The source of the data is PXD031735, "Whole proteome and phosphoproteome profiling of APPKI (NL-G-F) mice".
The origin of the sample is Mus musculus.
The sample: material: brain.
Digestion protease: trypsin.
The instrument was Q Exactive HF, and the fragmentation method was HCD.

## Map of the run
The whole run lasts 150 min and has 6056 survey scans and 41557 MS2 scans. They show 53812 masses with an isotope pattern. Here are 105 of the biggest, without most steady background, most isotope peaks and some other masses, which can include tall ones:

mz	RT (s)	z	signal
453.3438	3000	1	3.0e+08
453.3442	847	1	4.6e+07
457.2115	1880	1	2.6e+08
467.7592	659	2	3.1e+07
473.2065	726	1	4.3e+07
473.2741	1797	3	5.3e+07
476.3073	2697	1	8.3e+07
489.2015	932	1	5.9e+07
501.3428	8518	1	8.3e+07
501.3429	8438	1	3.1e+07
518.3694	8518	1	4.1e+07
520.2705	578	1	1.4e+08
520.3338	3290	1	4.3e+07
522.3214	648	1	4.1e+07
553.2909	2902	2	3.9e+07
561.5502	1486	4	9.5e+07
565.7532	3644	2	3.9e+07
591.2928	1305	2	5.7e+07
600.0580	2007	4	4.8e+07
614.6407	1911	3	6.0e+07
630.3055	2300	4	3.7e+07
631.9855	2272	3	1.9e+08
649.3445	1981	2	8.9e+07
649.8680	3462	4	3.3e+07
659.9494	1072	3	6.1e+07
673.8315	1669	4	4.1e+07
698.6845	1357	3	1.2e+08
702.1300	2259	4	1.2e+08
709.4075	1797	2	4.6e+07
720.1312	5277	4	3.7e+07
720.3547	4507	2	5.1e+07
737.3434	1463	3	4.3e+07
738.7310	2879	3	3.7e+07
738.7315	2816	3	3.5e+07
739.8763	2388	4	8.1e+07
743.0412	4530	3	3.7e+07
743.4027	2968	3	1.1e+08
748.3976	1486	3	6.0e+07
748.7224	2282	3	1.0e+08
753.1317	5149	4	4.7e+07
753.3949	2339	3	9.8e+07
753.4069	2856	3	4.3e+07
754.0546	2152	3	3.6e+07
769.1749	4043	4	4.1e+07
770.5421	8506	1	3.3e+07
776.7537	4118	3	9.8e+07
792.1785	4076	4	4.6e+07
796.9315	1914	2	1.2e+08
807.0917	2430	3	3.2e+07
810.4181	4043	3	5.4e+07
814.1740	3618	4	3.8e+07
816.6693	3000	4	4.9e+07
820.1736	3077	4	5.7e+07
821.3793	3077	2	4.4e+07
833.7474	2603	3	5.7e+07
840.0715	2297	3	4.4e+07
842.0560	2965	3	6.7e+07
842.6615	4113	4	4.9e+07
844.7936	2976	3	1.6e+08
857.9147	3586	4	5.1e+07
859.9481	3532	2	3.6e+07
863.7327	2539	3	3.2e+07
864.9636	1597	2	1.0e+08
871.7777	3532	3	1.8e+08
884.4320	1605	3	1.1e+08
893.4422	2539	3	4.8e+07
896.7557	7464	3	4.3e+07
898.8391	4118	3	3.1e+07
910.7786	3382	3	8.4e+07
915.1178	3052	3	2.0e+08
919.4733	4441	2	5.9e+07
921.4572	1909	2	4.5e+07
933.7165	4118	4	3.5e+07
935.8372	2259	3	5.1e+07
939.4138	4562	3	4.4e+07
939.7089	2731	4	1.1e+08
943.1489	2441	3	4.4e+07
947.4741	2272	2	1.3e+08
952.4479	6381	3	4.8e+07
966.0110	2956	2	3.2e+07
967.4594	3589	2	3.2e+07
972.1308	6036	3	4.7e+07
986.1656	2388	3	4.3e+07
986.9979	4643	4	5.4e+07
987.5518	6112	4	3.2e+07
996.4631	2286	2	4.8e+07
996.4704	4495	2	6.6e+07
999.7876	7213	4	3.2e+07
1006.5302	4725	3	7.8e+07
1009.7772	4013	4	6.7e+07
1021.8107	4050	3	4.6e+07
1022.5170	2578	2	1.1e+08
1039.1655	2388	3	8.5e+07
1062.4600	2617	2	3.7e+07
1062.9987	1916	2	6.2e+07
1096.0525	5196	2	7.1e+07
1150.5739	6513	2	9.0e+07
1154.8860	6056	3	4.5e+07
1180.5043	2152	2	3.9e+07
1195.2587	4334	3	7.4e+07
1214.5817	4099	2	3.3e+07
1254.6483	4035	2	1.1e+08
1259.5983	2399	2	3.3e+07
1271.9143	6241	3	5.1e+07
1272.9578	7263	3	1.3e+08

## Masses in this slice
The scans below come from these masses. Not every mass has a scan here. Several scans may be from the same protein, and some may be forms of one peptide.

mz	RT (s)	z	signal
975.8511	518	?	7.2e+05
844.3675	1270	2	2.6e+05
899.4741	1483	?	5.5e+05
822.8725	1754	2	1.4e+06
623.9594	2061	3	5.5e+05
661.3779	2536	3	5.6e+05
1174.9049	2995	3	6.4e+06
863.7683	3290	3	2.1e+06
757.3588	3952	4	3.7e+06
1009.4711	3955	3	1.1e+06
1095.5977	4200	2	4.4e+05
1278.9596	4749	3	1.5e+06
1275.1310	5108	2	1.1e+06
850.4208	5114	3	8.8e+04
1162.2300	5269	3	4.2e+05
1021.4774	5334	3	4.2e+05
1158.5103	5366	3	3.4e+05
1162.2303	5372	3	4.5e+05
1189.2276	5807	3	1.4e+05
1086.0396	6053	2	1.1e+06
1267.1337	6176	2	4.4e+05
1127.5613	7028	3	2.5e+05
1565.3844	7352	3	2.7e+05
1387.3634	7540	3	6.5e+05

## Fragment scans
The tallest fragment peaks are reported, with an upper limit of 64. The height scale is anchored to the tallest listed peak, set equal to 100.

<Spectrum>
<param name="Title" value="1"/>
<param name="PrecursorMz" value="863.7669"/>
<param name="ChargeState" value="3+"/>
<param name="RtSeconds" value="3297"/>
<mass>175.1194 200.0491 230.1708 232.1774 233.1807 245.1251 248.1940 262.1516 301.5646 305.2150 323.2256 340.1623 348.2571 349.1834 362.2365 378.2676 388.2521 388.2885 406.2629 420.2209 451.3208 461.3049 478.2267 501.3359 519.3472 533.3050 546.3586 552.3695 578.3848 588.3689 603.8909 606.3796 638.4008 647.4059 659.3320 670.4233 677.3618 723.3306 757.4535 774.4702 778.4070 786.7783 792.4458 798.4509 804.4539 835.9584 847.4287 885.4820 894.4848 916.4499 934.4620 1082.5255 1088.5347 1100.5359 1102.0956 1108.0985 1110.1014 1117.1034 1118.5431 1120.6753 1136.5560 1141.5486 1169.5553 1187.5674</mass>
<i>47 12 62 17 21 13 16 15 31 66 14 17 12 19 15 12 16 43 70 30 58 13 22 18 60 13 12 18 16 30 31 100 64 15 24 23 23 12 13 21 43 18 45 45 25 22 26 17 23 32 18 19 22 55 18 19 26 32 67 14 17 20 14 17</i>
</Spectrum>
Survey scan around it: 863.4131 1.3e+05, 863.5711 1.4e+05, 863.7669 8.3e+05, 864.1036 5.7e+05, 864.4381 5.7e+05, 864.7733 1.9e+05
Peptide matches: {"(tmtpro)-TLSPAK(tmtpro)S(ph)PSSS(ph)TGSIASSR": "fairly high", "(tmtpro)-TLSPAK(tmtpro)S(ph)PSS(ph)STGSIASSR": "very low"}
Protein: Disintegrin and metalloproteinase domain-containing protein 22 (Adam22, Q9R1V6)
Matched peaks for the leading candidate:
| m/z | ion |
|---|---|
| 175.1194 | y1+ |
| 245.1251 | y2-NH3+ |
| 262.1516 | y2+ |
| 305.2150 | whole tag |
| 349.1834 | y3+ |
| 378.2676 | a1+ |
| 406.2629 | b1+ |
| 420.2209 | y4+ |
| 501.3359 | b2-H2O+ |
| 519.3472 | b2+ |
| 533.3050 | y5+ |
| 578.3848 | a3+ |
| 588.3689 | b3-H2O+ |
| 603.8909 | b6++ |
| 606.3796 | b3+ |
| 638.4008 | b7-H3PO4++ |
| 677.3618 | y7+ |
| 774.4702 | b5+ |
| 778.4070 | y8+ |
| 847.4287 | y9-H3PO4+ |
| 934.4620 | y10-H3PO4+ |
| 1118.5431 | y12-H3PO4+ |

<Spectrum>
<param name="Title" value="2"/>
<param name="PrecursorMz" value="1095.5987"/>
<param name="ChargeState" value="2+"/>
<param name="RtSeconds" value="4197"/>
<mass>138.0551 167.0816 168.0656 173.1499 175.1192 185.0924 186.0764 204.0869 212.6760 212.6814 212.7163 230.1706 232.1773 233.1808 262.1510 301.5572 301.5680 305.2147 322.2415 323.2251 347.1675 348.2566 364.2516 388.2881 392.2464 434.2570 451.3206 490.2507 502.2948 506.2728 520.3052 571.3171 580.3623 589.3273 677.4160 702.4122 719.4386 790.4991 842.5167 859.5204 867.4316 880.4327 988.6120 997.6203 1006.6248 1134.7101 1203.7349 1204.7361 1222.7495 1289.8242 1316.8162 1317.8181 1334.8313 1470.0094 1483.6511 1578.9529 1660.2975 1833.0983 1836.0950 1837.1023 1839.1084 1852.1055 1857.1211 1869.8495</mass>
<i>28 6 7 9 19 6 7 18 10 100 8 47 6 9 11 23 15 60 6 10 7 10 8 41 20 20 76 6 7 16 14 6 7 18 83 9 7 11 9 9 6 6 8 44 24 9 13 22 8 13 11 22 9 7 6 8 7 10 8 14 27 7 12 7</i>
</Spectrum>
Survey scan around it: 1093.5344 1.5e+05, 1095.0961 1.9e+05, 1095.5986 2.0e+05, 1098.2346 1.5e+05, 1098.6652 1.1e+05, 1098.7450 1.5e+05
Peptide matches: {"(tmtpro)-SQS(ph)LK(tmtpro)S(ph)IPEK(tmtpro) as its M+1 isotope": "high"}
Protein: Volume-regulated anion channel subunit LRRC8C (Lrrc8c, Q8R502)
Matched peaks:
| m/z | ion |
|---|---|
| 305.2147 | whole tag |
| 364.2516 | a1+ |
| 392.2464 | b1+ |
| 451.3206 | y1+ |
| 502.2948 | b2-H2O+ |
| 520.3052 | b2+ |
| 580.3623 | y2+ |
| 589.3273 | b3-H3PO4+ |
| 677.4160 | y3+ |
| 702.4122 | b4-H3PO4+ |
| 790.4991 | y4+ |
| 859.5204 | y5-H3PO4+ |
| 1134.7101 | b5-H3PO4+ |

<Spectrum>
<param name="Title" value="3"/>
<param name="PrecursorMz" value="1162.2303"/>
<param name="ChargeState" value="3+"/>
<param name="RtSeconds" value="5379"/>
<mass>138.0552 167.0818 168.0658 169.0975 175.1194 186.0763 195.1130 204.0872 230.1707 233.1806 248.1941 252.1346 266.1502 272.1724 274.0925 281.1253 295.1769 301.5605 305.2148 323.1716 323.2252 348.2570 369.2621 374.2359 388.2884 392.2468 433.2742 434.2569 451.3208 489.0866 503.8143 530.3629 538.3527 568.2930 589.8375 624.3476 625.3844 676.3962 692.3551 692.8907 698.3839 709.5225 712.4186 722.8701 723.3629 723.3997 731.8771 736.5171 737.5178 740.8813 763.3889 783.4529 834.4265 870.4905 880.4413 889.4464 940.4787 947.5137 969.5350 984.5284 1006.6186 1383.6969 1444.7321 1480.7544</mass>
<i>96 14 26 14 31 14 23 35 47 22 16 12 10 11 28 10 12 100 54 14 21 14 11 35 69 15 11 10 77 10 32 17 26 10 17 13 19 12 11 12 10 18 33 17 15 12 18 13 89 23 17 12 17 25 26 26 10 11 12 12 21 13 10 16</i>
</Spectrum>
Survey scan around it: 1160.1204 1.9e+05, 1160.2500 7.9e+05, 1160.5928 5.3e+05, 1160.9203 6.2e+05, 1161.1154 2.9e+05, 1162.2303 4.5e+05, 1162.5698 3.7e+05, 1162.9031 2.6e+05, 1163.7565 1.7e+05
Peptide matches: {"(tmtpro)-K(tmtpro)PGDGDS(ph)FYSDFPPGGSTNSASSSK(tmtpro)": "fairly high", "(tmtpro)-K(tmtpro)PGDGDSFYS(ph)DFPPGGSTNSASSSK(tmtpro)": "very low"}
Protein: Disintegrin and metalloproteinase domain-containing protein 22 (Adam22, Q9R1V6)
Matched peaks for the leading candidate:
| m/z | ion |
|---|---|
| 252.1346 | int PPG |
| 305.2148 | whole tag |
| 369.2621 | b1++ |
| 451.3208 | y1+ |
| 503.8143 | b4++ |
| 538.3527 | y2+ |
| 589.8375 | b6++ |
| 624.3476 | b7-H3PO4++ |
| 625.3844 | y3+ |
| 692.3551 | y12++ |
| 709.5225 | a1+ |
| 712.4186 | y4+ |
| 731.8771 | y13-H2O++ |
| 737.5178 | b1+ |
| 740.8813 | y13++ |
| 783.4529 | y5+ |
| 870.4905 | y6+ |
| 880.4413 | b11-H3PO4++ |
| 984.5284 | y7+ |
| 1006.6186 | b4+ |
| 1383.6969 | y12+ |
| 1480.7544 | y13+ |

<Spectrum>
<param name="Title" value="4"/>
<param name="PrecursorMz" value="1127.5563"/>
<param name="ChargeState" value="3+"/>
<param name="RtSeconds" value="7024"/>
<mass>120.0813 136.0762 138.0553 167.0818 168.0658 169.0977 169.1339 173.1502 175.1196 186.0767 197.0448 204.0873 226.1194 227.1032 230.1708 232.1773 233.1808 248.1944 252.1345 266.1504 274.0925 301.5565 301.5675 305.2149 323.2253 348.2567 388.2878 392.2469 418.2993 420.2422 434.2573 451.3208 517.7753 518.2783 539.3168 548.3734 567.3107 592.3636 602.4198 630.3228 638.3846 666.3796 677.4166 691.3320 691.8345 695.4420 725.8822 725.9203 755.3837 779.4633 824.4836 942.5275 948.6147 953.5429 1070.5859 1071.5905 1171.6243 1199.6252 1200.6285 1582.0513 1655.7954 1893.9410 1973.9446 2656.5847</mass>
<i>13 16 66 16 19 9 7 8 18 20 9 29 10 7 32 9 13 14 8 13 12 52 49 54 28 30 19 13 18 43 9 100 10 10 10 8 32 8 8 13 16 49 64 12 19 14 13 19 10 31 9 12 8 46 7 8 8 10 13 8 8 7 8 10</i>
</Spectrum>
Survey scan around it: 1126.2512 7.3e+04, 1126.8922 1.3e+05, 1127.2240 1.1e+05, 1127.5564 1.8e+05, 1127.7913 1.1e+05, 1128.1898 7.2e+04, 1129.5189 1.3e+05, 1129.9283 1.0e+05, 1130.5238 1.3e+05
Peptide matches: {"(tmtpro)-DFVIYQEPNVS(ph)PSHVTENNFPEK(tmtpro) as its M+2 isotope": "very low", "(tmtpro)-DFVIYQEPNVS(ph)PSHVTENN(deam)FPEK(tmtpro) as its M+1 isotope": "very low", "(tmtpro)-DFVIYQEPNVS(ph)PSHVTEN(deam)NFPEK(tmtpro) as its M+1 isotope": "very low", "(tmtpro)-DFVIYQEPNVSPSHVT(ph)ENNFPEK(tmtpro) as its M+2 isotope": "very low"}
Protein: OTU domain-containing protein 4 (Otud4, B2RRE7), if the peptide is right
Matched peaks for the leading candidate:
| m/z | ion |
|---|---|
| 120.0813 | immonium F |
| 136.0762 | immonium Y |
| 305.2149 | whole tag |
| 392.2469 | a1+ |
| 420.2422 | b1+ |
| 451.3208 | y1+ |
| 518.2783 | y6-NH3++ |
| 539.3168 | a2+ |
| 567.3107 | b2+ |
| 638.3846 | a3+ |
| 666.3796 | b3+ |
| 677.4166 | y3+ |
| 779.4633 | b4+ |
| 824.4836 | y4+ |
| 942.5275 | b5+ |
| 1070.5859 | b6+ |
| 1071.5905 | b6+ isotope |
| 1199.6252 | b7+ |
| 1200.6285 | b7+ isotope |

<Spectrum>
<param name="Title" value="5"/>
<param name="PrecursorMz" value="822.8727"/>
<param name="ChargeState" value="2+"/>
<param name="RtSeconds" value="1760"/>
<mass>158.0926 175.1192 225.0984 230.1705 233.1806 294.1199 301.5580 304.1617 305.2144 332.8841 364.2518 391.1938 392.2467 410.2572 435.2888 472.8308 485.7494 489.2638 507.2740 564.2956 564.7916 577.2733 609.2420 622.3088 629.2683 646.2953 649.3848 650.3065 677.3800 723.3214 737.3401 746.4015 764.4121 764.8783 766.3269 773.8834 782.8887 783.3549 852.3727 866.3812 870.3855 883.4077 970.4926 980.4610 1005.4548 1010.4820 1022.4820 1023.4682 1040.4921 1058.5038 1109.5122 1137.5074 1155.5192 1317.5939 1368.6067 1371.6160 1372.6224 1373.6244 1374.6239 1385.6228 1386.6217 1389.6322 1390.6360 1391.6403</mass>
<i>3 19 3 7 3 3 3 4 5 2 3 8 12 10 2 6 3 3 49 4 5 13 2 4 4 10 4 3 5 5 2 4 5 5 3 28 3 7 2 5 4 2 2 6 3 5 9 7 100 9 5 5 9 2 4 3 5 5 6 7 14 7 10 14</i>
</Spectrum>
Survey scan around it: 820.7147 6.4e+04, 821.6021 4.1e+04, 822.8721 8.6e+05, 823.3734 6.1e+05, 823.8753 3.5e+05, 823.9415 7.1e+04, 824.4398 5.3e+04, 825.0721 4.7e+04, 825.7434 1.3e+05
Peptide matches: {"(tmtpro)-S(ph)N(deam)GLSHSWSER": "low"}
Protein: Disintegrin and metalloproteinase domain-containing protein 22 (Adam22, Q9R1V6), if the peptide is right
Matched peaks:
| m/z | ion |
|---|---|
| 158.0926 | y1-NH3+ |
| 175.1192 | y1+ |
| 225.0984 | int SH |
| 304.1617 | y2+ |
| 305.2144 | whole tag |
| 391.1938 | y3+ |
| 485.7494 | b7-H3PO4++ |
| 489.2638 | b2-H3PO4+ |
| 577.2733 | y4+ |
| 622.3088 | b9-H3PO4++ |
| 646.2953 | y5-H2O+ |
| 746.4015 | b5-H3PO4+ |
| 773.8834 | p-H3PO4++ |
| 783.3549 | y6-H2O+ |
| 870.3855 | y7-H2O+ |
| 970.4926 | b7-H3PO4+ |
| 1040.4921 | y9-H2O+ |
| 1058.5038 | y9+ |
| 1155.5192 | y10-H2O+ |

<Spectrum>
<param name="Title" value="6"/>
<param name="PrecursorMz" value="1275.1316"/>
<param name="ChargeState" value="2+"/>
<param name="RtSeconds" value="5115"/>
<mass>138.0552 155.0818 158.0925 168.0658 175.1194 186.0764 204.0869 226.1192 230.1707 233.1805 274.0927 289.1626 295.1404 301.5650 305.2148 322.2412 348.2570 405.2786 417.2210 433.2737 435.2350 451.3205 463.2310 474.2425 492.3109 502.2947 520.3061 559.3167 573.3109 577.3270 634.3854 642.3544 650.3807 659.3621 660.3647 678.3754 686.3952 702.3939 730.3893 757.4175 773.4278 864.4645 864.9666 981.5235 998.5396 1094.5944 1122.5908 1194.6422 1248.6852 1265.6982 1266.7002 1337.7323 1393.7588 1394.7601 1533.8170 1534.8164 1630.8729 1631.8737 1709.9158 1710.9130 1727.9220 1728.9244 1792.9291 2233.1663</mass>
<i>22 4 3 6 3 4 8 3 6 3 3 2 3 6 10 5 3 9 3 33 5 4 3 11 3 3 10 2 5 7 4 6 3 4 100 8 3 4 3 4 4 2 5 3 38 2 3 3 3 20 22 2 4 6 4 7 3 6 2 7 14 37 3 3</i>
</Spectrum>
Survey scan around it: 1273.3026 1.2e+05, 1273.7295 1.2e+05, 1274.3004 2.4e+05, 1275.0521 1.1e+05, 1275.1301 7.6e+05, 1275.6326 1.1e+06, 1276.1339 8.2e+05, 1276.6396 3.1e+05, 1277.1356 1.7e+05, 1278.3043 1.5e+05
Peptide matches: {"(tmtpro)-QSGT(ph)PPGM(ox)GAPGIPGASIVGGAGGR": "high"}
Protein: RAB11-binding protein RELCH (Relch, Q148V7)
Matched peaks:
| m/z | ion |
|---|---|
| 155.0818 | int PG |
| 158.0925 | y1-NH3+ |
| 175.1194 | y1+ |
| 226.1192 | int GAP |
| 289.1626 | y3+ |
| 305.2148 | whole tag |
| 405.2786 | a1+ |
| 417.2210 | y5+ |
| 433.2737 | b1+ |
| 474.2425 | y6+ |
| 492.3109 | a2+ |
| 502.2947 | b2-H2O+ |
| 520.3061 | b2+ |
| 559.3167 | b3-H2O+ |
| 573.3109 | y7+ |
| 577.3270 | b3+ |
| 660.3647 | b4-H3PO4+ |
| 686.3952 | y8+ |
| 757.4175 | b5-H3PO4+ |
| 773.4278 | y9+ |
| 998.5396 | y12+ |
| 1094.5944 | y13-NH3+ |
| 1265.6982 | y15+ |
| 1266.7002 | y15+ isotope |
| 1393.7588 | y17+ |
| 1394.7601 | y17+ isotope |
| 1533.8170 | y19-CH4SO+ |
| 1534.8164 | y19-CH4SO+ isotope |
| 1630.8729 | y20-CH4SO+ |
| 1727.9220 | y21-CH4SO+ |

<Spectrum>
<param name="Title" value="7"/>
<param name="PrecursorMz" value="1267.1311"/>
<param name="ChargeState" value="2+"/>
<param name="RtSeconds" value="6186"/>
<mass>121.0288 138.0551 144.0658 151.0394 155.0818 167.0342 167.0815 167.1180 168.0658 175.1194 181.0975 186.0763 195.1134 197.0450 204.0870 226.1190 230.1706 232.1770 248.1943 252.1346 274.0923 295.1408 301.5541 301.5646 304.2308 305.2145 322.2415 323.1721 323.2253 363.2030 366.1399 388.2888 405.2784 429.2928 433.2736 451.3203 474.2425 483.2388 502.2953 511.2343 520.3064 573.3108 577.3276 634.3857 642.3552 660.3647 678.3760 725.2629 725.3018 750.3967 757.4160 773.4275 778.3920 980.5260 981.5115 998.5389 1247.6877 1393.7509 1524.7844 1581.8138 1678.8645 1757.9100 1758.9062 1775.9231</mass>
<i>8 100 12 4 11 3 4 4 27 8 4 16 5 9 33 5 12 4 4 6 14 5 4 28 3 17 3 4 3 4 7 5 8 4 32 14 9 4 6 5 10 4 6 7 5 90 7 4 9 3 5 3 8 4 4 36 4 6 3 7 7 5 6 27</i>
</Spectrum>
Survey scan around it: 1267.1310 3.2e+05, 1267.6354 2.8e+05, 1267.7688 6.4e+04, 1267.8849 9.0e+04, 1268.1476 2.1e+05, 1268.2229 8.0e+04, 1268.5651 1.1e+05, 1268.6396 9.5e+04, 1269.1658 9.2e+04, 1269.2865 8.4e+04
Against scan 6, this peptide measures about 16.00 Da lighter. Recurring here: that scan's b2+, b3+, y1+, y6+, y7+, y9+, y12+ and y17+.
Peptide matches: {"(tmtpro)-QSGT(ph)PPGMGAPGIPGASIVGGAGGR": "high"}
Protein: RAB11-binding protein RELCH (Relch, Q148V7)
Matched peaks:
| m/z | ion |
|---|---|
| 155.0818 | int PG |
| 167.1180 | int PP-CO |
| 175.1194 | y1+ |
| 195.1134 | int PP |
| 226.1190 | int GAP |
| 252.1346 | int PPG |
| 305.2145 | whole tag |
| 405.2784 | a1+ |
| 433.2736 | b1+ |
| 474.2425 | y6+ |
| 502.2953 | b2-H2O+ |
| 511.2343 | int PPGMGA |
| 520.3064 | b2+ |
| 573.3108 | y7+ |
| 577.3276 | b3+ |
| 660.3647 | b4-H3PO4+ |
| 757.4160 | b5-H3PO4+ |
| 773.4275 | y9+ |
| 980.5260 | y12-H2O+ |
| 981.5115 | y12-NH3+ |
| 998.5389 | y12+ |
| 1247.6877 | y15-H2O+ |
| 1393.7509 | y17+ |
| 1524.7844 | y18+ |
| 1581.8138 | y19+ |
| 1678.8645 | y20+ |
| 1757.9100 | y21-H2O+ |
| 1758.9062 | y21-NH3+ |
| 1775.9231 | y21+ |

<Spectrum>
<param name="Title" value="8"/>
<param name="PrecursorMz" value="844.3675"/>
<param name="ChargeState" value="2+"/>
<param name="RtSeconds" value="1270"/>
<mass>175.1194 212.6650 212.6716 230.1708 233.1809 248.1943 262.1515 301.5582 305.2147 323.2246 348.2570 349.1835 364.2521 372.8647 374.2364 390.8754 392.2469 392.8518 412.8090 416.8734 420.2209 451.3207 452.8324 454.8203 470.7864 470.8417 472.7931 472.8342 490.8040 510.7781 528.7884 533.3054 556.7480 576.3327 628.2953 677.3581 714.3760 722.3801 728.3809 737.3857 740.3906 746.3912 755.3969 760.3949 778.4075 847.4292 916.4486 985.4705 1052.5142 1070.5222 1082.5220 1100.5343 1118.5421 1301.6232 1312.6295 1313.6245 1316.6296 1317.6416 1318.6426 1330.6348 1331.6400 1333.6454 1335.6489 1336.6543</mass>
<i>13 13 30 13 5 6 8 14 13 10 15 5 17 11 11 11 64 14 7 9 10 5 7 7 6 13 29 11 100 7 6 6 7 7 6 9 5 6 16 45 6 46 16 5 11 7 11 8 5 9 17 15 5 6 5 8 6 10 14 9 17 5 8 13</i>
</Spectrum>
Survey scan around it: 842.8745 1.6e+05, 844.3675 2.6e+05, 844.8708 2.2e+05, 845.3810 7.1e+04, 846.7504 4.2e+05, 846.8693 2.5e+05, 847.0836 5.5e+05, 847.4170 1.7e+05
Against scan 1, the neutral mass is about 901.56 Da lighter. The peaks in common include that scan's y1+, y2+, y3+, y4+, y5+, y7+ and y8+.
Peptide matches: {"(tmtpro)-SPSS(ph)S(ph)TGSIASSR": "medium", "(tmtpro)-SPSS(ph)ST(ph)GSIASSR": "very low"}
Protein: Disintegrin and metalloproteinase domain-containing protein 22 (Adam22, Q9R1V6)
Matched peaks for the leading candidate:
| m/z | ion |
|---|---|
| 175.1194 | y1+ |
| 262.1515 | y2+ |
| 305.2147 | whole tag |
| 349.1835 | y3+ |
| 364.2521 | a1+ |
| 392.2469 | b1+ |
| 420.2209 | y4+ |
| 533.3054 | y5+ |
| 576.3327 | b3+ |
| 677.3581 | y7+ |
| 760.3949 | y8-H2O+ |
| 778.4075 | y8+ |
| 847.4292 | y9-H3PO4+ |

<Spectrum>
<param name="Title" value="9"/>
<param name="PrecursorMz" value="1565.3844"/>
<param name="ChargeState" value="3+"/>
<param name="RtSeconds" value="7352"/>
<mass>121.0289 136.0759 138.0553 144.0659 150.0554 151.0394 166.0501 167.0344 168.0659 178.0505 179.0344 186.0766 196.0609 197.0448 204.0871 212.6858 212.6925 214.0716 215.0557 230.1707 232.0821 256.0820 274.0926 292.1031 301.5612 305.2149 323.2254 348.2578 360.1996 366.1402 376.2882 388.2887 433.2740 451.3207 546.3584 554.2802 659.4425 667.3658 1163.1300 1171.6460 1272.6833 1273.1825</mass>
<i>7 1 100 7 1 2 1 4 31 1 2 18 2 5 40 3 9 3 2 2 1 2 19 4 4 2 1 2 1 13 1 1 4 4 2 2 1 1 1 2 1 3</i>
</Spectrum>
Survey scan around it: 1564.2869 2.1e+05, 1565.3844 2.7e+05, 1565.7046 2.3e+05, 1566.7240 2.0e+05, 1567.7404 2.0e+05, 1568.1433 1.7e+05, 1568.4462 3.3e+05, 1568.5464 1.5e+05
Peptide matches: unassigned

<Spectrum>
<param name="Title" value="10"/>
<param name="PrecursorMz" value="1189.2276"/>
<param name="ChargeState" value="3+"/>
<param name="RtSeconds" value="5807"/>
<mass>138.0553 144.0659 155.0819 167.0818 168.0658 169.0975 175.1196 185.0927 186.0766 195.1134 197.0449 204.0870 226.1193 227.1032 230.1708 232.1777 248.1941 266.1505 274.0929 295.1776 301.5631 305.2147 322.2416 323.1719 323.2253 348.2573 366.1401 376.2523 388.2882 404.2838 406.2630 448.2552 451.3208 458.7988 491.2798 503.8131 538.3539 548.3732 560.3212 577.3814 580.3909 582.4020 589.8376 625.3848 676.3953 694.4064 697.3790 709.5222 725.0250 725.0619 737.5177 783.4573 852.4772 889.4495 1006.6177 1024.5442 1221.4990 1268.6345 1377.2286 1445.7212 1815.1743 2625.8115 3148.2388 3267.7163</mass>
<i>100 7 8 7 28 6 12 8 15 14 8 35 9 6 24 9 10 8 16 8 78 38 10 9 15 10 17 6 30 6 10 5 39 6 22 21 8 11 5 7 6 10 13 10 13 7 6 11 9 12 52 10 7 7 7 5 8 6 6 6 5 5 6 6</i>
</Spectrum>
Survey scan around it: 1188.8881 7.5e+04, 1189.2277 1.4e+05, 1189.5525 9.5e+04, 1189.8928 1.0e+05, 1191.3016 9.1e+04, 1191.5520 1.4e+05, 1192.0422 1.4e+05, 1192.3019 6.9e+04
Peptide matches: {"(tmtpro)-K(tmtpro)PGDGDSFYSDFPPGGS(ph)TNS(ph)ASSSK(tmtpro) as its M+1 isotope": "very low", "(tmtpro)-K(tmtpro)PGDGDSFY(ph)SDFPPGGSTNS(ph)ASSSK(tmtpro) as its M+1 isotope": "very low", "(tmtpro)-K(tmtpro)PGDGDSFYSDFPPGGST(ph)NS(ph)ASSSK(tmtpro) as its M+1 isotope": "very low", "(tmtpro)-K(tmtpro)PGDGDSFYS(ph)DFPPGGSTNS(ph)ASSSK(tmtpro) as its M+1 isotope": "very low"}
Protein: Disintegrin and metalloproteinase domain-containing protein 22 (Adam22, Q9R1V6), if the peptide is right
Matched peaks for the leading candidate:
| m/z | ion |
|---|---|
| 305.2147 | whole tag |
| 451.3208 | y1+ |
| 503.8131 | b4++ |
| 538.3539 | y2+ |
| 589.8376 | b6++ |
| 625.3848 | y3+ |
| 694.4064 | y4-H2O+ |
| 709.5222 | a1+ |
| 737.5177 | b1+ |
| 783.4573 | y5+ |
| 852.4772 | y6-H3PO4+ |
| 889.4495 | b11++ |
| 1006.6177 | b4+ |

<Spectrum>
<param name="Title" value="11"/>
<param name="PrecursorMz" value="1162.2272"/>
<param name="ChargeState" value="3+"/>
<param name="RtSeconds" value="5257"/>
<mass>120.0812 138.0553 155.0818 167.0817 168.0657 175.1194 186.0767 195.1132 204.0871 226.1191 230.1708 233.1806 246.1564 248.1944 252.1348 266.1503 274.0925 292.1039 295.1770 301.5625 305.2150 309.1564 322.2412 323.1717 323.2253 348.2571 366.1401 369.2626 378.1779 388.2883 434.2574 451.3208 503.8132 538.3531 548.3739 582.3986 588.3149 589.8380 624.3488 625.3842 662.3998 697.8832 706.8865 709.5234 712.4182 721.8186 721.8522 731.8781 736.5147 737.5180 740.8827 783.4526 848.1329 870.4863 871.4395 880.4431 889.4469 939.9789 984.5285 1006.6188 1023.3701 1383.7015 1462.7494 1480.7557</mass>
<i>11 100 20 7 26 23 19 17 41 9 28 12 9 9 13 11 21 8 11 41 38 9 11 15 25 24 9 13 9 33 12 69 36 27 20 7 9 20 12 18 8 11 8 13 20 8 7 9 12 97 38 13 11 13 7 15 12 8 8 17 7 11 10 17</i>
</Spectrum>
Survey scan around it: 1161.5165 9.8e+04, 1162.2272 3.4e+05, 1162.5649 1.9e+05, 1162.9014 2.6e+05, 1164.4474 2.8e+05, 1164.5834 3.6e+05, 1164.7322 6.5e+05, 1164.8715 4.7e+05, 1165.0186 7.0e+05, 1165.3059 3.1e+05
The same precursor as scan 3, but 2 min earlier. Recurring here: that scan's y3+, y4+, y5+, y6+, y7+, y12+, y13+ and y13++.
Peptide matches: {"(tmtpro)-K(tmtpro)PGDGDS(ph)FYSDFPPGGSTNSASSSK(tmtpro)": "fairly high"}
Protein: Disintegrin and metalloproteinase domain-containing protein 22 (Adam22, Q9R1V6)
Matched peaks:
| m/z | ion |
|---|---|
| 120.0812 | immonium F |
| 155.0818 | int PG |
| 195.1132 | int PP |
| 252.1348 | int PPG |
| 305.2150 | whole tag |
| 309.1564 | int PPGG |
| 369.2626 | b1++ |
| 451.3208 | y1+ |
| 503.8132 | b4++ |
| 538.3531 | y2+ |
| 589.8380 | b6++ |
| 624.3488 | b7-H3PO4++ |
| 625.3842 | y3+ |
| 697.8832 | b8-H3PO4++ |
| 709.5234 | a1+ |
| 712.4182 | y4+ |
| 731.8781 | y13-H2O++ |
| 737.5180 | b1+ |
| 740.8827 | y13++ |
| 783.4526 | y5+ |
| 870.4863 | y6+ |
| 880.4431 | b11-H3PO4++ |
| 984.5285 | y7+ |
| 1006.6188 | b4+ |
| 1383.7015 | y12+ |
| 1462.7494 | y13-H2O+ |
| 1480.7557 | y13+ |

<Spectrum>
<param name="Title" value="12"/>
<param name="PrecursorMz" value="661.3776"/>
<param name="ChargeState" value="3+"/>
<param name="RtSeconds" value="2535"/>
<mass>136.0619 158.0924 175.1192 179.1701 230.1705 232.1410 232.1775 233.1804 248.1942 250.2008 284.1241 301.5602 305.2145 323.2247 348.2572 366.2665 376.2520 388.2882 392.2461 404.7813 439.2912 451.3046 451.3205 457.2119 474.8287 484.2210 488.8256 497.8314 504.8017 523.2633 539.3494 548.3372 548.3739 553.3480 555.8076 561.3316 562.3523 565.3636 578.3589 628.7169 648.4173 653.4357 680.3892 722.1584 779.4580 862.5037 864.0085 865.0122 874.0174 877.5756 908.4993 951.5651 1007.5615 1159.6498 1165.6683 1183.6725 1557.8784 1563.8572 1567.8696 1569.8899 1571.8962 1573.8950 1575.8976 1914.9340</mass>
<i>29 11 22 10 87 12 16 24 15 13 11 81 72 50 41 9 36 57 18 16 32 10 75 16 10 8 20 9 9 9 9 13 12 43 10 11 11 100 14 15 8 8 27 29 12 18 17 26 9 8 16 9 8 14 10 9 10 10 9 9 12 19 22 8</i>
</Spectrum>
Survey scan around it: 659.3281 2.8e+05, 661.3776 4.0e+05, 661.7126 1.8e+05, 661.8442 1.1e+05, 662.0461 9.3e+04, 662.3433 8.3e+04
Peptide matches: {"(tmtpro)-AK(tmtpro)S(ph)VEVDNK(tmtpro)": "high"}
Protein: UBX domain-containing protein 2A (Ubxn2a, Q99KJ0)
Matched peaks:
| m/z | ion |
|---|---|
| 305.2145 | whole tag |
| 348.2572 | a1+ |
| 376.2520 | b1+ |
| 404.7813 | b2++ |
| 439.2912 | b3-H3PO4++ |
| 451.3205 | y1+ |
| 488.8256 | b4-H3PO4++ |
| 548.3372 | y2-NH3+ |
| 553.3480 | b5-H3PO4++ |
| 565.3636 | y2+ |
| 628.7169 | p-H3PO4+++ |
| 680.3892 | y3+ |
| 779.4580 | y4+ |
| 877.5756 | b3-H3PO4+ |
| 908.4993 | y5+ |
| 1007.5615 | y6+ |

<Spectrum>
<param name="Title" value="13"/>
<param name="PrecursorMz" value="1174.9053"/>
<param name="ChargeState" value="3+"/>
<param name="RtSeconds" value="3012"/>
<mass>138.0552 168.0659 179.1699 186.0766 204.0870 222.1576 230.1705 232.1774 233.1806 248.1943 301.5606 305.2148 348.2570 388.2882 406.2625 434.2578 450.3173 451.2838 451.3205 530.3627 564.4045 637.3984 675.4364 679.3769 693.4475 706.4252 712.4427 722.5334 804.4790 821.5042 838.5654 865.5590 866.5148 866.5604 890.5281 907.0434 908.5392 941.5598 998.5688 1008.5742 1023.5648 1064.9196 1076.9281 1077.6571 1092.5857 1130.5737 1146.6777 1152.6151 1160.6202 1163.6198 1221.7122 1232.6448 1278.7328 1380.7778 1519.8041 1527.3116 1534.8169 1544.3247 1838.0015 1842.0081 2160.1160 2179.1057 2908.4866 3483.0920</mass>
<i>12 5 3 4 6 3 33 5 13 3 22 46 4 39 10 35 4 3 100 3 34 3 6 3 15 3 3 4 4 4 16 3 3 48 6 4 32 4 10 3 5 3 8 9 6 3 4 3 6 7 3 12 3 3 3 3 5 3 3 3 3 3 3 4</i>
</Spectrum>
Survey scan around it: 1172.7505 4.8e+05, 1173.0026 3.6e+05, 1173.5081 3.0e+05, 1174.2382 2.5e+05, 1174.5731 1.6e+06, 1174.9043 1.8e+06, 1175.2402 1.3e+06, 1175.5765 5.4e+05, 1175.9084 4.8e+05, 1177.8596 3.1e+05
Peptide matches: unidentified

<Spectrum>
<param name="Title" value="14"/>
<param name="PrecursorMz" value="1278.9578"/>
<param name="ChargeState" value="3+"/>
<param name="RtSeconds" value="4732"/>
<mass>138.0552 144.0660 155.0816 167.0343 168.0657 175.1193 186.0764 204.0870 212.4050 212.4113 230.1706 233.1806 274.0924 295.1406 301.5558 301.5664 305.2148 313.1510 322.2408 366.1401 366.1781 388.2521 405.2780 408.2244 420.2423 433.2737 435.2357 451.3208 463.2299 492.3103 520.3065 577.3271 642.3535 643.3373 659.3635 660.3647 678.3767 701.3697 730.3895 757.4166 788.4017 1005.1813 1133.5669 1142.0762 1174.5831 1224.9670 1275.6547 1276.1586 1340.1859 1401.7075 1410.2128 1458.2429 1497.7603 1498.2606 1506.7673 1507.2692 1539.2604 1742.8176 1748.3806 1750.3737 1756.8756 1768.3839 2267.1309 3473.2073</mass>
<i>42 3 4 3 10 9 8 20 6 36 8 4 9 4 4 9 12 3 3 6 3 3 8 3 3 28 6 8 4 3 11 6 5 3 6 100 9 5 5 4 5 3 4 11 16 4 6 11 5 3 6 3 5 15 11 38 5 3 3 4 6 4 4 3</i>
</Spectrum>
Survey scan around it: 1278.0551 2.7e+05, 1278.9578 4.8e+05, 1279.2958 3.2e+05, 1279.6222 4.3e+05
Peptide matches: {"(tmtpro)-QSGT(ph)PPGM(ox)GAPGIPGASIVGGAGGREPSTTSGGGQLNR as its M+1 isotope": "medium", "(tmtpro)-QSGTPPGM(ox)GAPGIPGAS(ph)IVGGAGGREPSTTSGGGQLNR as its M+1 isotope": "very low"}
Protein: RAB11-binding protein RELCH (Relch, Q148V7)
Matched peaks for the leading candidate:
| m/z | ion |
|---|---|
| 175.1193 | y1+ |
| 305.2148 | whole tag |
| 313.1510 | int PGAS |
| 405.2780 | a1+ |
| 433.2737 | b1+ |
| 492.3103 | a2+ |
| 520.3065 | b2+ |
| 577.3271 | b3+ |
| 660.3647 | b4-H3PO4+ |
| 701.3697 | y7+ |
| 757.4166 | b5-H3PO4+ |
| 788.4017 | y8+ |
| 1133.5669 | y25-NH3++ |
| 1142.0762 | y25++ |
| 1174.5831 | y12+ |
| 1275.6547 | y28++ |
| 1276.1586 | y28++ isotope |

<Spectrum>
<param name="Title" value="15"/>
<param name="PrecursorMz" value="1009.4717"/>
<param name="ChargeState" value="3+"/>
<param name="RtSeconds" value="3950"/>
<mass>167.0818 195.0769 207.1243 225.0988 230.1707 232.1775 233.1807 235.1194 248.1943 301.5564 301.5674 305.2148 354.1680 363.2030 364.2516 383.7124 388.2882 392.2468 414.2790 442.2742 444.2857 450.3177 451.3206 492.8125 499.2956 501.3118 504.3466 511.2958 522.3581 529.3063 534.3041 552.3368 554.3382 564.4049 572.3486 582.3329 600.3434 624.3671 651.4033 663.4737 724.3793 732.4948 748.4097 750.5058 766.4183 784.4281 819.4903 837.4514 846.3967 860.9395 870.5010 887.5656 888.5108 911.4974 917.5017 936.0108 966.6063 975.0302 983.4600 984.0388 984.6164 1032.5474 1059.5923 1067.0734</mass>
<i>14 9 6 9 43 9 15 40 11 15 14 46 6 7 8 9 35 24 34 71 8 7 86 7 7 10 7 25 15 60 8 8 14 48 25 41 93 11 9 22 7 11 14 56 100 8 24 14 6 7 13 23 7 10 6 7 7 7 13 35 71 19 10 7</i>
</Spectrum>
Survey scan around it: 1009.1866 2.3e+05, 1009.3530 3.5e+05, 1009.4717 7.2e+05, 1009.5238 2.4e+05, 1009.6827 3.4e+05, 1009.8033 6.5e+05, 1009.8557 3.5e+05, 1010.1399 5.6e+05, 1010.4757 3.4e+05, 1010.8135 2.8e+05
Peptide matches: {"(tmtpro)-HSAPS(ph)PPVS(ph)VGS(ph)EEHPHSVLK(tmtpro)": "fairly high"}
Protein: Purine-rich element-binding protein gamma (Purg, Q8R4E6)
Matched peaks:
| m/z | ion |
|---|---|
| 207.1243 | int HP-CO |
| 225.0988 | int HS |
| 235.1194 | int HP |
| 305.2148 | whole tag |
| 383.7124 | b5-H3PO4++ |
| 414.2790 | a1+ |
| 442.2742 | b1+ |
| 444.2857 | y5++ |
| 451.3206 | y1+ |
| 492.8125 | y6++ |
| 501.3118 | a2+ |
| 511.2958 | b2-H2O+ |
| 529.3063 | b2+ |
| 534.3041 | int PHSVL |
| 552.3368 | y7-H2O++ |
| 564.4049 | y2+ |
| 572.3486 | a3+ |
| 582.3329 | b3-H2O+ |
| 600.3434 | b3+ |
| 663.4737 | y3+ |
| 732.4948 | y4-H2O+ |
| 750.5058 | y4+ |
| 766.4183 | b5-H3PO4+ |
| 887.5656 | y5+ |
| 966.6063 | y6-H2O+ |
| 984.6164 | y6+ |
| 1059.5923 | b8-H3PO4+ |

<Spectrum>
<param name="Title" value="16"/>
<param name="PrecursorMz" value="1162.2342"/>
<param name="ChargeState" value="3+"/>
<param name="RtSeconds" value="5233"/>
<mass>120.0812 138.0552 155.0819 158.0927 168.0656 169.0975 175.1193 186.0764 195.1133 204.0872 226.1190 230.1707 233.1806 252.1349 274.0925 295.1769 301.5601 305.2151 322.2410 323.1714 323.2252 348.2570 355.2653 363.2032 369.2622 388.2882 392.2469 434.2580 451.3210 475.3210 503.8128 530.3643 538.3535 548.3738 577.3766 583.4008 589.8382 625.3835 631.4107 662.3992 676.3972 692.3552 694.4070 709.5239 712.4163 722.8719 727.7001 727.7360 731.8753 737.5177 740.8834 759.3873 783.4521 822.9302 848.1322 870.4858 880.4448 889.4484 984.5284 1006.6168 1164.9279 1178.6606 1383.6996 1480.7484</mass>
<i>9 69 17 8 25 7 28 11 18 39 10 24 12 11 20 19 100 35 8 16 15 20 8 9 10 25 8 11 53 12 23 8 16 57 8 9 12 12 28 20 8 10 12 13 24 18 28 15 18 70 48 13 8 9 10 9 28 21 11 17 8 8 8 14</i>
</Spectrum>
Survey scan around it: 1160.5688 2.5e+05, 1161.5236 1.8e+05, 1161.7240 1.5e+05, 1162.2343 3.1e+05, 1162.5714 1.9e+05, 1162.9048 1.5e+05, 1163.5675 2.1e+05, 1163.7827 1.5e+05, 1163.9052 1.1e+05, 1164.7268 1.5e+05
The same precursor as scan 3, but 2 min earlier. Shared peaks include that scan's y4+, y5+, y6+, y7+, y12+, y12++, y13+ and y13++.
Peptide matches: {"(tmtpro)-K(tmtpro)PGDGDS(ph)FYSDFPPGGSTNSASSSK(tmtpro)": "low", "(tmtpro)-K(tmtpro)PGDGDSFYS(ph)DFPPGGSTNSASSSK(tmtpro)": "low"}
Protein: Disintegrin and metalloproteinase domain-containing protein 22 (Adam22, Q9R1V6)
Matched peaks for the leading candidate:
| m/z | ion |
|---|---|
| 120.0812 | immonium F |
| 252.1349 | int PPG |
| 305.2151 | whole tag |
| 369.2622 | b1++ |
| 451.3210 | y1+ |
| 503.8128 | b4++ |
| 538.3535 | y2+ |
| 589.8382 | b6++ |
| 625.3835 | y3+ |
| 692.3552 | y12++ |
| 694.4070 | y4-H2O+ |
| 709.5239 | a1+ |
| 712.4163 | y4+ |
| 731.8753 | y13-H2O++ |
| 737.5177 | b1+ |
| 740.8834 | y13++ |
| 783.4521 | y5+ |
| 822.9302 | b10-H3PO4++ |
| 870.4858 | y6+ |
| 880.4448 | b11-H3PO4++ |
| 984.5284 | y7+ |
| 1006.6168 | b4+ |
| 1178.6606 | b6+ |
| 1383.6996 | y12+ |
| 1480.7484 | y13+ |

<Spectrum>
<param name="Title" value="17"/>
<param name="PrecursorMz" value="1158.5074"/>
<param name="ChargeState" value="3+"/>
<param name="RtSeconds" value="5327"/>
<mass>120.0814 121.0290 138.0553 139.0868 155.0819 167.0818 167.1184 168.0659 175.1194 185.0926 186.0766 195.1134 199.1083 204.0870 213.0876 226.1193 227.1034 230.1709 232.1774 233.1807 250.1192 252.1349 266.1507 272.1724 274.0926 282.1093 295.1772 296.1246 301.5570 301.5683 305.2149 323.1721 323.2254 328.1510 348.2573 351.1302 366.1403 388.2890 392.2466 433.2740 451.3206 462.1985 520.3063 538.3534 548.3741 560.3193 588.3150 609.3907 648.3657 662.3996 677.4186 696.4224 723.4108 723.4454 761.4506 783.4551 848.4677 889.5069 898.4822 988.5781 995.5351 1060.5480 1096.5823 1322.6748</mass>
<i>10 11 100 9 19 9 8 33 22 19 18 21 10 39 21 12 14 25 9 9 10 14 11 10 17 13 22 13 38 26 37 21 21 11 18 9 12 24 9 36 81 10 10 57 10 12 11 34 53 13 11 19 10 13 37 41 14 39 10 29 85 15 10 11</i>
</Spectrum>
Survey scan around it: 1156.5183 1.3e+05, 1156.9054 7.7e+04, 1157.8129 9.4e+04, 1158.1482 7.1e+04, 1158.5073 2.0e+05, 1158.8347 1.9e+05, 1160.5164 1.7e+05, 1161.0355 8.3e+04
Peptide matches: {"(tmtpro)-QSQIQVFEDGADT(ph)T(ph)S(ph)PETPDSSASK(tmtpro)": "medium"}
Protein: Dynactin subunit 1 (Dctn1, O08788), if the peptide is right
Matched peaks:
| m/z | ion |
|---|---|
| 120.0814 | immonium F |
| 305.2149 | whole tag |
| 328.1510 | int PET |
| 433.2740 | b1+ |
| 451.3206 | y1+ |
| 520.3063 | b2+ |
| 538.3534 | y2+ |
| 609.3907 | y3+ |
| 648.3657 | b3+ |
| 696.4224 | y4+ |
| 761.4506 | b4+ |
| 783.4551 | y5+ |
| 889.5069 | b5+ |
| 898.4822 | y6+ |
| 988.5781 | b6+ |
| 995.5351 | y7+ |
| 1096.5823 | y8+ |
| 1322.6748 | y10+ |

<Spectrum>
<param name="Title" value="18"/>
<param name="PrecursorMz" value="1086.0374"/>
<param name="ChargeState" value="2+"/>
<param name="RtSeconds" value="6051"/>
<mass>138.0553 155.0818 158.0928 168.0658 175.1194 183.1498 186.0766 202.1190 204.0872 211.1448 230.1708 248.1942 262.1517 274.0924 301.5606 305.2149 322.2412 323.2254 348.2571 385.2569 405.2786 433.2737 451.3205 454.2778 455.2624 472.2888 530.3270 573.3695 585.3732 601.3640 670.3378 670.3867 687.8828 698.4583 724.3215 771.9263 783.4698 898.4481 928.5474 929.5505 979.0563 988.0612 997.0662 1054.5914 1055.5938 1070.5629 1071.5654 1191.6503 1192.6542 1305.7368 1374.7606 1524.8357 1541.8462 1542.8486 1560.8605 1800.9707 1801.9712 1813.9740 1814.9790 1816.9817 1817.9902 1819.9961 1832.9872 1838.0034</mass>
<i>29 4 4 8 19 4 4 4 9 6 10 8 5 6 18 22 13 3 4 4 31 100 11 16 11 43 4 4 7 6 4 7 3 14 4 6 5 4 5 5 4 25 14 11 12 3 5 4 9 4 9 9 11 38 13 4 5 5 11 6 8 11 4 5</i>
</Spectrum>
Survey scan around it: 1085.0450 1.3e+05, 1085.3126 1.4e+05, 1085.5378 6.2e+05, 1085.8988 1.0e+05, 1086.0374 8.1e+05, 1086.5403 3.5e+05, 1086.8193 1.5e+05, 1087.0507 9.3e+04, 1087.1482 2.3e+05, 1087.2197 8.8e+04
Peptide matches: {"(tmtpro)-QPAS(ph)LHGS(ph)TELLPLSR as its M+1 isotope": "fairly high"}
Protein: Rab GTPase-binding effector protein 2 (Rabep2, Q91WG2)
Matched peaks:
| m/z | ion |
|---|---|
| 158.0928 | y1-NH3+ |
| 175.1194 | y1+ |
| 183.1498 | int LP-CO |
| 211.1448 | int LP |
| 262.1517 | y2+ |
| 305.2149 | whole tag |
| 405.2786 | a1+ |
| 433.2737 | b1+ |
| 454.2778 | y4-H2O+ |
| 455.2624 | y4-NH3+ |
| 472.2888 | y4+ |
| 530.3270 | b2+ |
| 573.3695 | a3+ |
| 585.3732 | y5+ |
| 601.3640 | b3+ |
| 670.3867 | b4-H3PO4+ |
| 698.4583 | y6+ |
| 783.4698 | b5-H3PO4+ |
| 928.5474 | y8+ |
| 929.5505 | y8+ isotope |
| 1054.5914 | y10-H3PO4+ |
| 1055.5938 | y10-H3PO4+ isotope |
| 1191.6503 | y11-H3PO4+ |
| 1192.6542 | y11-H3PO4+ isotope |

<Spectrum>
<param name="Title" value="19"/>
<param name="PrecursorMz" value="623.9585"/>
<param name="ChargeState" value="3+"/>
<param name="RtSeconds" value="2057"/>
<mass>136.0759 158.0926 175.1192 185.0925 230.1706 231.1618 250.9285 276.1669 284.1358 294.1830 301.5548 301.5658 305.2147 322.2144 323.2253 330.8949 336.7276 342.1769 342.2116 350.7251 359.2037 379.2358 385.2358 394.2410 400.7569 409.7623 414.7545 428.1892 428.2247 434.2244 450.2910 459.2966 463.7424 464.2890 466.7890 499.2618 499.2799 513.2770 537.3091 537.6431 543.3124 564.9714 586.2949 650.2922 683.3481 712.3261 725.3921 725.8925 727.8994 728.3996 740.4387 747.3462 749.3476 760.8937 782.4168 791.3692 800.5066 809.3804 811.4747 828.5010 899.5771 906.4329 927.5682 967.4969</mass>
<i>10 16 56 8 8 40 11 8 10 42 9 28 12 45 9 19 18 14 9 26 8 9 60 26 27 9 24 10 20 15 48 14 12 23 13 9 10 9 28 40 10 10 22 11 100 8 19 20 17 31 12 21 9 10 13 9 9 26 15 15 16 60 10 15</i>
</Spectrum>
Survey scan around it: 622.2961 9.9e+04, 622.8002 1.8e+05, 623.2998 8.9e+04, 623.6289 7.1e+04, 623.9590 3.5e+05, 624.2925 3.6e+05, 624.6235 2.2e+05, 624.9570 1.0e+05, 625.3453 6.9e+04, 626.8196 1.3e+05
Peptide matches: {"(tmtpro)-RLS(ph)GGAVPS(ph)ASM(ox)TR": "low", "(tmtpro)-RLS(ph)GGAVPSAS(ph)M(ox)TR": "very low"}
Protein: Protein NDRG4 (Ndrg4, Q8BTG7)
Matched peaks for the leading candidate:
| m/z | ion |
|---|---|
| 158.0926 | y1-NH3+ |
| 175.1192 | y1+ |
| 231.1618 | b1++ |
| 276.1669 | y2+ |
| 305.2147 | whole tag |
| 322.2144 | b3-H3PO4++ |
| 350.7251 | b4-H3PO4++ |
| 359.2037 | y3-CH4SO+ |
| 379.2358 | b5-H3PO4++ |
| 414.7545 | b6-H3PO4++ |
| 428.2247 | b5++ |
| 463.7424 | b6++ |
| 464.2890 | b7-H3PO4++ |
| 513.2770 | b7++ |
| 650.2922 | y6-H3PO4+ |
| 747.3462 | y7-H3PO4+ |
| 828.5010 | b6-H3PO4+ |
| 927.5682 | b7-H3PO4+ |

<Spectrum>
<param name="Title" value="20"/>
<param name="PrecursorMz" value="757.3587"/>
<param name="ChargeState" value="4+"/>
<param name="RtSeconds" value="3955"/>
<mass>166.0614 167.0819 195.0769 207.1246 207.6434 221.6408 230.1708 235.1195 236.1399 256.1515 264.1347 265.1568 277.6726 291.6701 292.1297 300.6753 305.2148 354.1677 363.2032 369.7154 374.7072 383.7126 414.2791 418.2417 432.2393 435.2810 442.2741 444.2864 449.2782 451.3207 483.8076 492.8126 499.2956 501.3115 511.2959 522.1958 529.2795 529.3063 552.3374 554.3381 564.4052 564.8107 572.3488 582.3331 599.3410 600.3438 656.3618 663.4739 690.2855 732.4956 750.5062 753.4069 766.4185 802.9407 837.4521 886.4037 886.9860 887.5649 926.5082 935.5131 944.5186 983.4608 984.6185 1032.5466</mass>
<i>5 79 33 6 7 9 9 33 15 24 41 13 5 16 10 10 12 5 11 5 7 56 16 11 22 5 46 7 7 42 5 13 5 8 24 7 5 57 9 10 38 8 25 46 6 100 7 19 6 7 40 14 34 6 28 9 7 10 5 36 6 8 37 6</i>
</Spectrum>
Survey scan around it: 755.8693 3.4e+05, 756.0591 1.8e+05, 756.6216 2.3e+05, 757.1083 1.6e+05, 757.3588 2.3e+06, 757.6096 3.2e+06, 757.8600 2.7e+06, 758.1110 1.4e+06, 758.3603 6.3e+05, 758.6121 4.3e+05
Same neutral mass as scan 15, in a different charge state and at about the same time. Recurring here: scan 15's y1+, y2+, y3+, y4+, y5+, y5++, y6+ and y6++.
Peptide matches: {"(tmtpro)-HSAPS(ph)PPVS(ph)VGS(ph)EEHPHSVLK(tmtpro)": "high"}
Protein: Purine-rich element-binding protein gamma (Purg, Q8R4E6)
Matched peaks:
| m/z | ion |
|---|---|
| 207.1246 | int HP-CO |
| 221.6408 | b1++ |
| 235.1195 | int HP |
| 256.1515 | b2-H2O++ |
| 265.1568 | b2++ |
| 291.6701 | b3-H2O++ |
| 300.6753 | b3++ |
| 305.2148 | whole tag |
| 383.7126 | b5-H3PO4++ |
| 414.2791 | a1+ |
| 432.2393 | b6-H3PO4++ |
| 435.2810 | y5-H2O++ |
| 442.2741 | b1+ |
| 444.2864 | y5++ |
| 451.3207 | y1+ |
| 483.8076 | y6-H2O++ |
| 492.8126 | y6++ |
| 501.3115 | a2+ |
| 511.2959 | b2-H2O+ |
| 529.3063 | b2+ |
| 552.3374 | y7-H2O++ |
| 564.4052 | y2+ |
| 572.3488 | a3+ |
| 582.3331 | b3-H2O+ |
| 600.3438 | b3+ |
| 663.4739 | y3+ |
| 732.4956 | y4-H2O+ |
| 750.5062 | y4+ |
| 753.4069 | y11-H3PO4++ |
| 766.4185 | b5-H3PO4+ |
| 802.9407 | y12-H3PO4++ |
| 887.5649 | y5+ |
| 984.6185 | y6+ |

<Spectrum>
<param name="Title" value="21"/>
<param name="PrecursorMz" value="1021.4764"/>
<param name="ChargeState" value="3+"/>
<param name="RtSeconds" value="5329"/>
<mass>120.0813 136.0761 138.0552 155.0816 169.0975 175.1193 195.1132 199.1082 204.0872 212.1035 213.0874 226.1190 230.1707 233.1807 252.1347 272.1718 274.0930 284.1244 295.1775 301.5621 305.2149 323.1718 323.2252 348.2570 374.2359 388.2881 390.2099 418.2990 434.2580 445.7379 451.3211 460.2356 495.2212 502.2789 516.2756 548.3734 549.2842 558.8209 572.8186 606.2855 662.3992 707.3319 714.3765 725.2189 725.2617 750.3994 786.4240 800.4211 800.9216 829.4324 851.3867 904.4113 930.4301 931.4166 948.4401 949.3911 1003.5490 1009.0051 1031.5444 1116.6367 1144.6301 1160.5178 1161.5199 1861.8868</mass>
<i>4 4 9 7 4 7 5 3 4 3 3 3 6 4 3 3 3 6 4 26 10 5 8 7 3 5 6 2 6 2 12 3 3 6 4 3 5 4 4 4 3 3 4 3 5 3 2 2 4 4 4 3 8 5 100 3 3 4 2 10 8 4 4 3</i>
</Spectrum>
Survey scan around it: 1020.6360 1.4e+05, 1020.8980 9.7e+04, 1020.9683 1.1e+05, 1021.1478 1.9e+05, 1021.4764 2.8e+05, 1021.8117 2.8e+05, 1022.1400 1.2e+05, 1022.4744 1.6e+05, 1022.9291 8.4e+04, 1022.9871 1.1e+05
Peptide matches: {"(tmtpro)-EDSRGS(ph)LIPEGATGFPDPGSTSENTR as its M+1 isotope": "low", "(tmtpro)-EDS(ph)RGSLIPEGATGFPDPGSTSENTR as its M+1 isotope": "very low"}
Protein: Dedicator of cytokinesis protein 11 (Dock11, A2AF47)
Matched peaks for the leading candidate:
| m/z | ion |
|---|---|
| 120.0813 | immonium F |
| 155.0816 | int PG |
| 175.1193 | y1+ |
| 213.0874 | int PD |
| 284.1244 | int PEG |
| 305.2149 | whole tag |
| 390.2099 | y3+ |
| 434.2580 | b1+ |
| 516.2756 | b7-H3PO4++ |
| 549.2842 | b2+ |
| 572.8186 | b8-H3PO4++ |
| 606.2855 | y5+ |
| 707.3319 | y6+ |
| 714.3765 | b11-H3PO4++ |
| 800.4211 | b13-H3PO4++ |
| 800.9216 | b13-H3PO4++ isotope |
| 851.3867 | y8+ |
| 930.4301 | y9-H2O+ |
| 931.4166 | y9-NH3+ |
| 948.4401 | y9+ |
| 1031.5444 | b7-H3PO4+ |
| 1144.6301 | b8-H3PO4+ |
| 1160.5178 | y11+ |
| 1161.5199 | y11+ isotope |

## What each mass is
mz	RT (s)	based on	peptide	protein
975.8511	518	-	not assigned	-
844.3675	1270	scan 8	(tmtpro)-SPSS(ph)S(ph)TGSIASSR (site uncertain)	Adam22
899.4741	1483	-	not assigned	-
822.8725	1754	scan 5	(tmtpro)-S(ph)N(deam)GLSHSWSER (uncertain)	Adam22, if the peptide is right
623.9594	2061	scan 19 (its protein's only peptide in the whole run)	(tmtpro)-RLS(ph)GGAVPS(ph)ASM(ox)TR (site uncertain)	Ndrg4 (rests on one peptide)
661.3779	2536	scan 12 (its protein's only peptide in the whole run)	(tmtpro)-AK(tmtpro)S(ph)VEVDNK(tmtpro)	Ubxn2a (rests on one peptide)
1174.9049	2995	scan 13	not assigned	-
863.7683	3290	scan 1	(tmtpro)-TLSPAK(tmtpro)S(ph)PSSS(ph)TGSIASSR (site uncertain)	Adam22
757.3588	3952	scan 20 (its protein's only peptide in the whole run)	(tmtpro)-HSAPS(ph)PPVS(ph)VGS(ph)EEHPHSVLK(tmtpro)	Purg (rests on one peptide)
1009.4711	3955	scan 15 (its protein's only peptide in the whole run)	(tmtpro)-HSAPS(ph)PPVS(ph)VGS(ph)EEHPHSVLK(tmtpro)	Purg (rests on one peptide)
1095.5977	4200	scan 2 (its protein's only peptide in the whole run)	(tmtpro)-SQS(ph)LK(tmtpro)S(ph)IPEK(tmtpro) as its M+1 isotope	Lrrc8c (rests on one peptide)
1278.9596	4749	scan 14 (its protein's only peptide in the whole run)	(tmtpro)-QSGT(ph)PPGM(ox)GAPGIPGASIVGGAGGREPSTTSGGGQLNR as its M+1 isotope (site uncertain)	Relch (rests on one peptide)
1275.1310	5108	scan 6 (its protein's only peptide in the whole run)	(tmtpro)-QSGT(ph)PPGM(ox)GAPGIPGASIVGGAGGR	Relch (rests on one peptide)
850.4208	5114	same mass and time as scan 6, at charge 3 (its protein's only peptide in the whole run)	(tmtpro)-QSGT(ph)PPGM(ox)GAPGIPGASIVGGAGGR	Relch (rests on one peptide)
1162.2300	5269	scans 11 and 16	(tmtpro)-K(tmtpro)PGDGDS(ph)FYSDFPPGGSTNSASSSK(tmtpro)	Adam22
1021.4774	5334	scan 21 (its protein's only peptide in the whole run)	(tmtpro)-EDSRGS(ph)LIPEGATGFPDPGSTSENTR as its M+1 isotope (site uncertain)	Dock11 (rests on one peptide)
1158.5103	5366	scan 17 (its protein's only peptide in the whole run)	(tmtpro)-QSQIQVFEDGADT(ph)T(ph)S(ph)PETPDSSASK(tmtpro) (uncertain)	Dctn1, if the peptide is right (rests on one peptide)
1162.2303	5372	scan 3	(tmtpro)-K(tmtpro)PGDGDS(ph)FYSDFPPGGSTNSASSSK(tmtpro) (site uncertain)	Adam22
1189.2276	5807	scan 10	(tmtpro)-K(tmtpro)PGDGDSFYSDFPPGGS(ph)TNS(ph)ASSSK(tmtpro) as its M+1 isotope (only a guess)	Adam22, if the peptide is right
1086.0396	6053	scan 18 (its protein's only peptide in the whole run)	(tmtpro)-QPAS(ph)LHGS(ph)TELLPLSR as its M+1 isotope	Rabep2 (rests on one peptide)
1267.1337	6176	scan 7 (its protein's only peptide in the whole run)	(tmtpro)-QSGT(ph)PPGMGAPGIPGASIVGGAGGR	Relch (rests on one peptide)
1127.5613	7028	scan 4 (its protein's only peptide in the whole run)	(tmtpro)-DFVIYQEPNVS(ph)PSHVTENNFPEK(tmtpro) as its M+2 isotope (only a guess)	Otud4, if the peptide is right (rests on one peptide)
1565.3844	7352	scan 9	not assigned	-
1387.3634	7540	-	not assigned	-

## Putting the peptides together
- Scans 1, 3, 8, 11 and 16: 3 peptides of Disintegrin and metalloproteinase domain-containing protein 22 (Adam22, Q9R1V6). These scans cover residues 775-799 and 858-876 of its 904 residues. Scans 5 and 10 may belong here too.
- Scans 6, 7 and 14: 2 peptides of RAB11-binding protein RELCH (Relch, Q148V7). These scans cover residues 140-177 of its 1216 residues.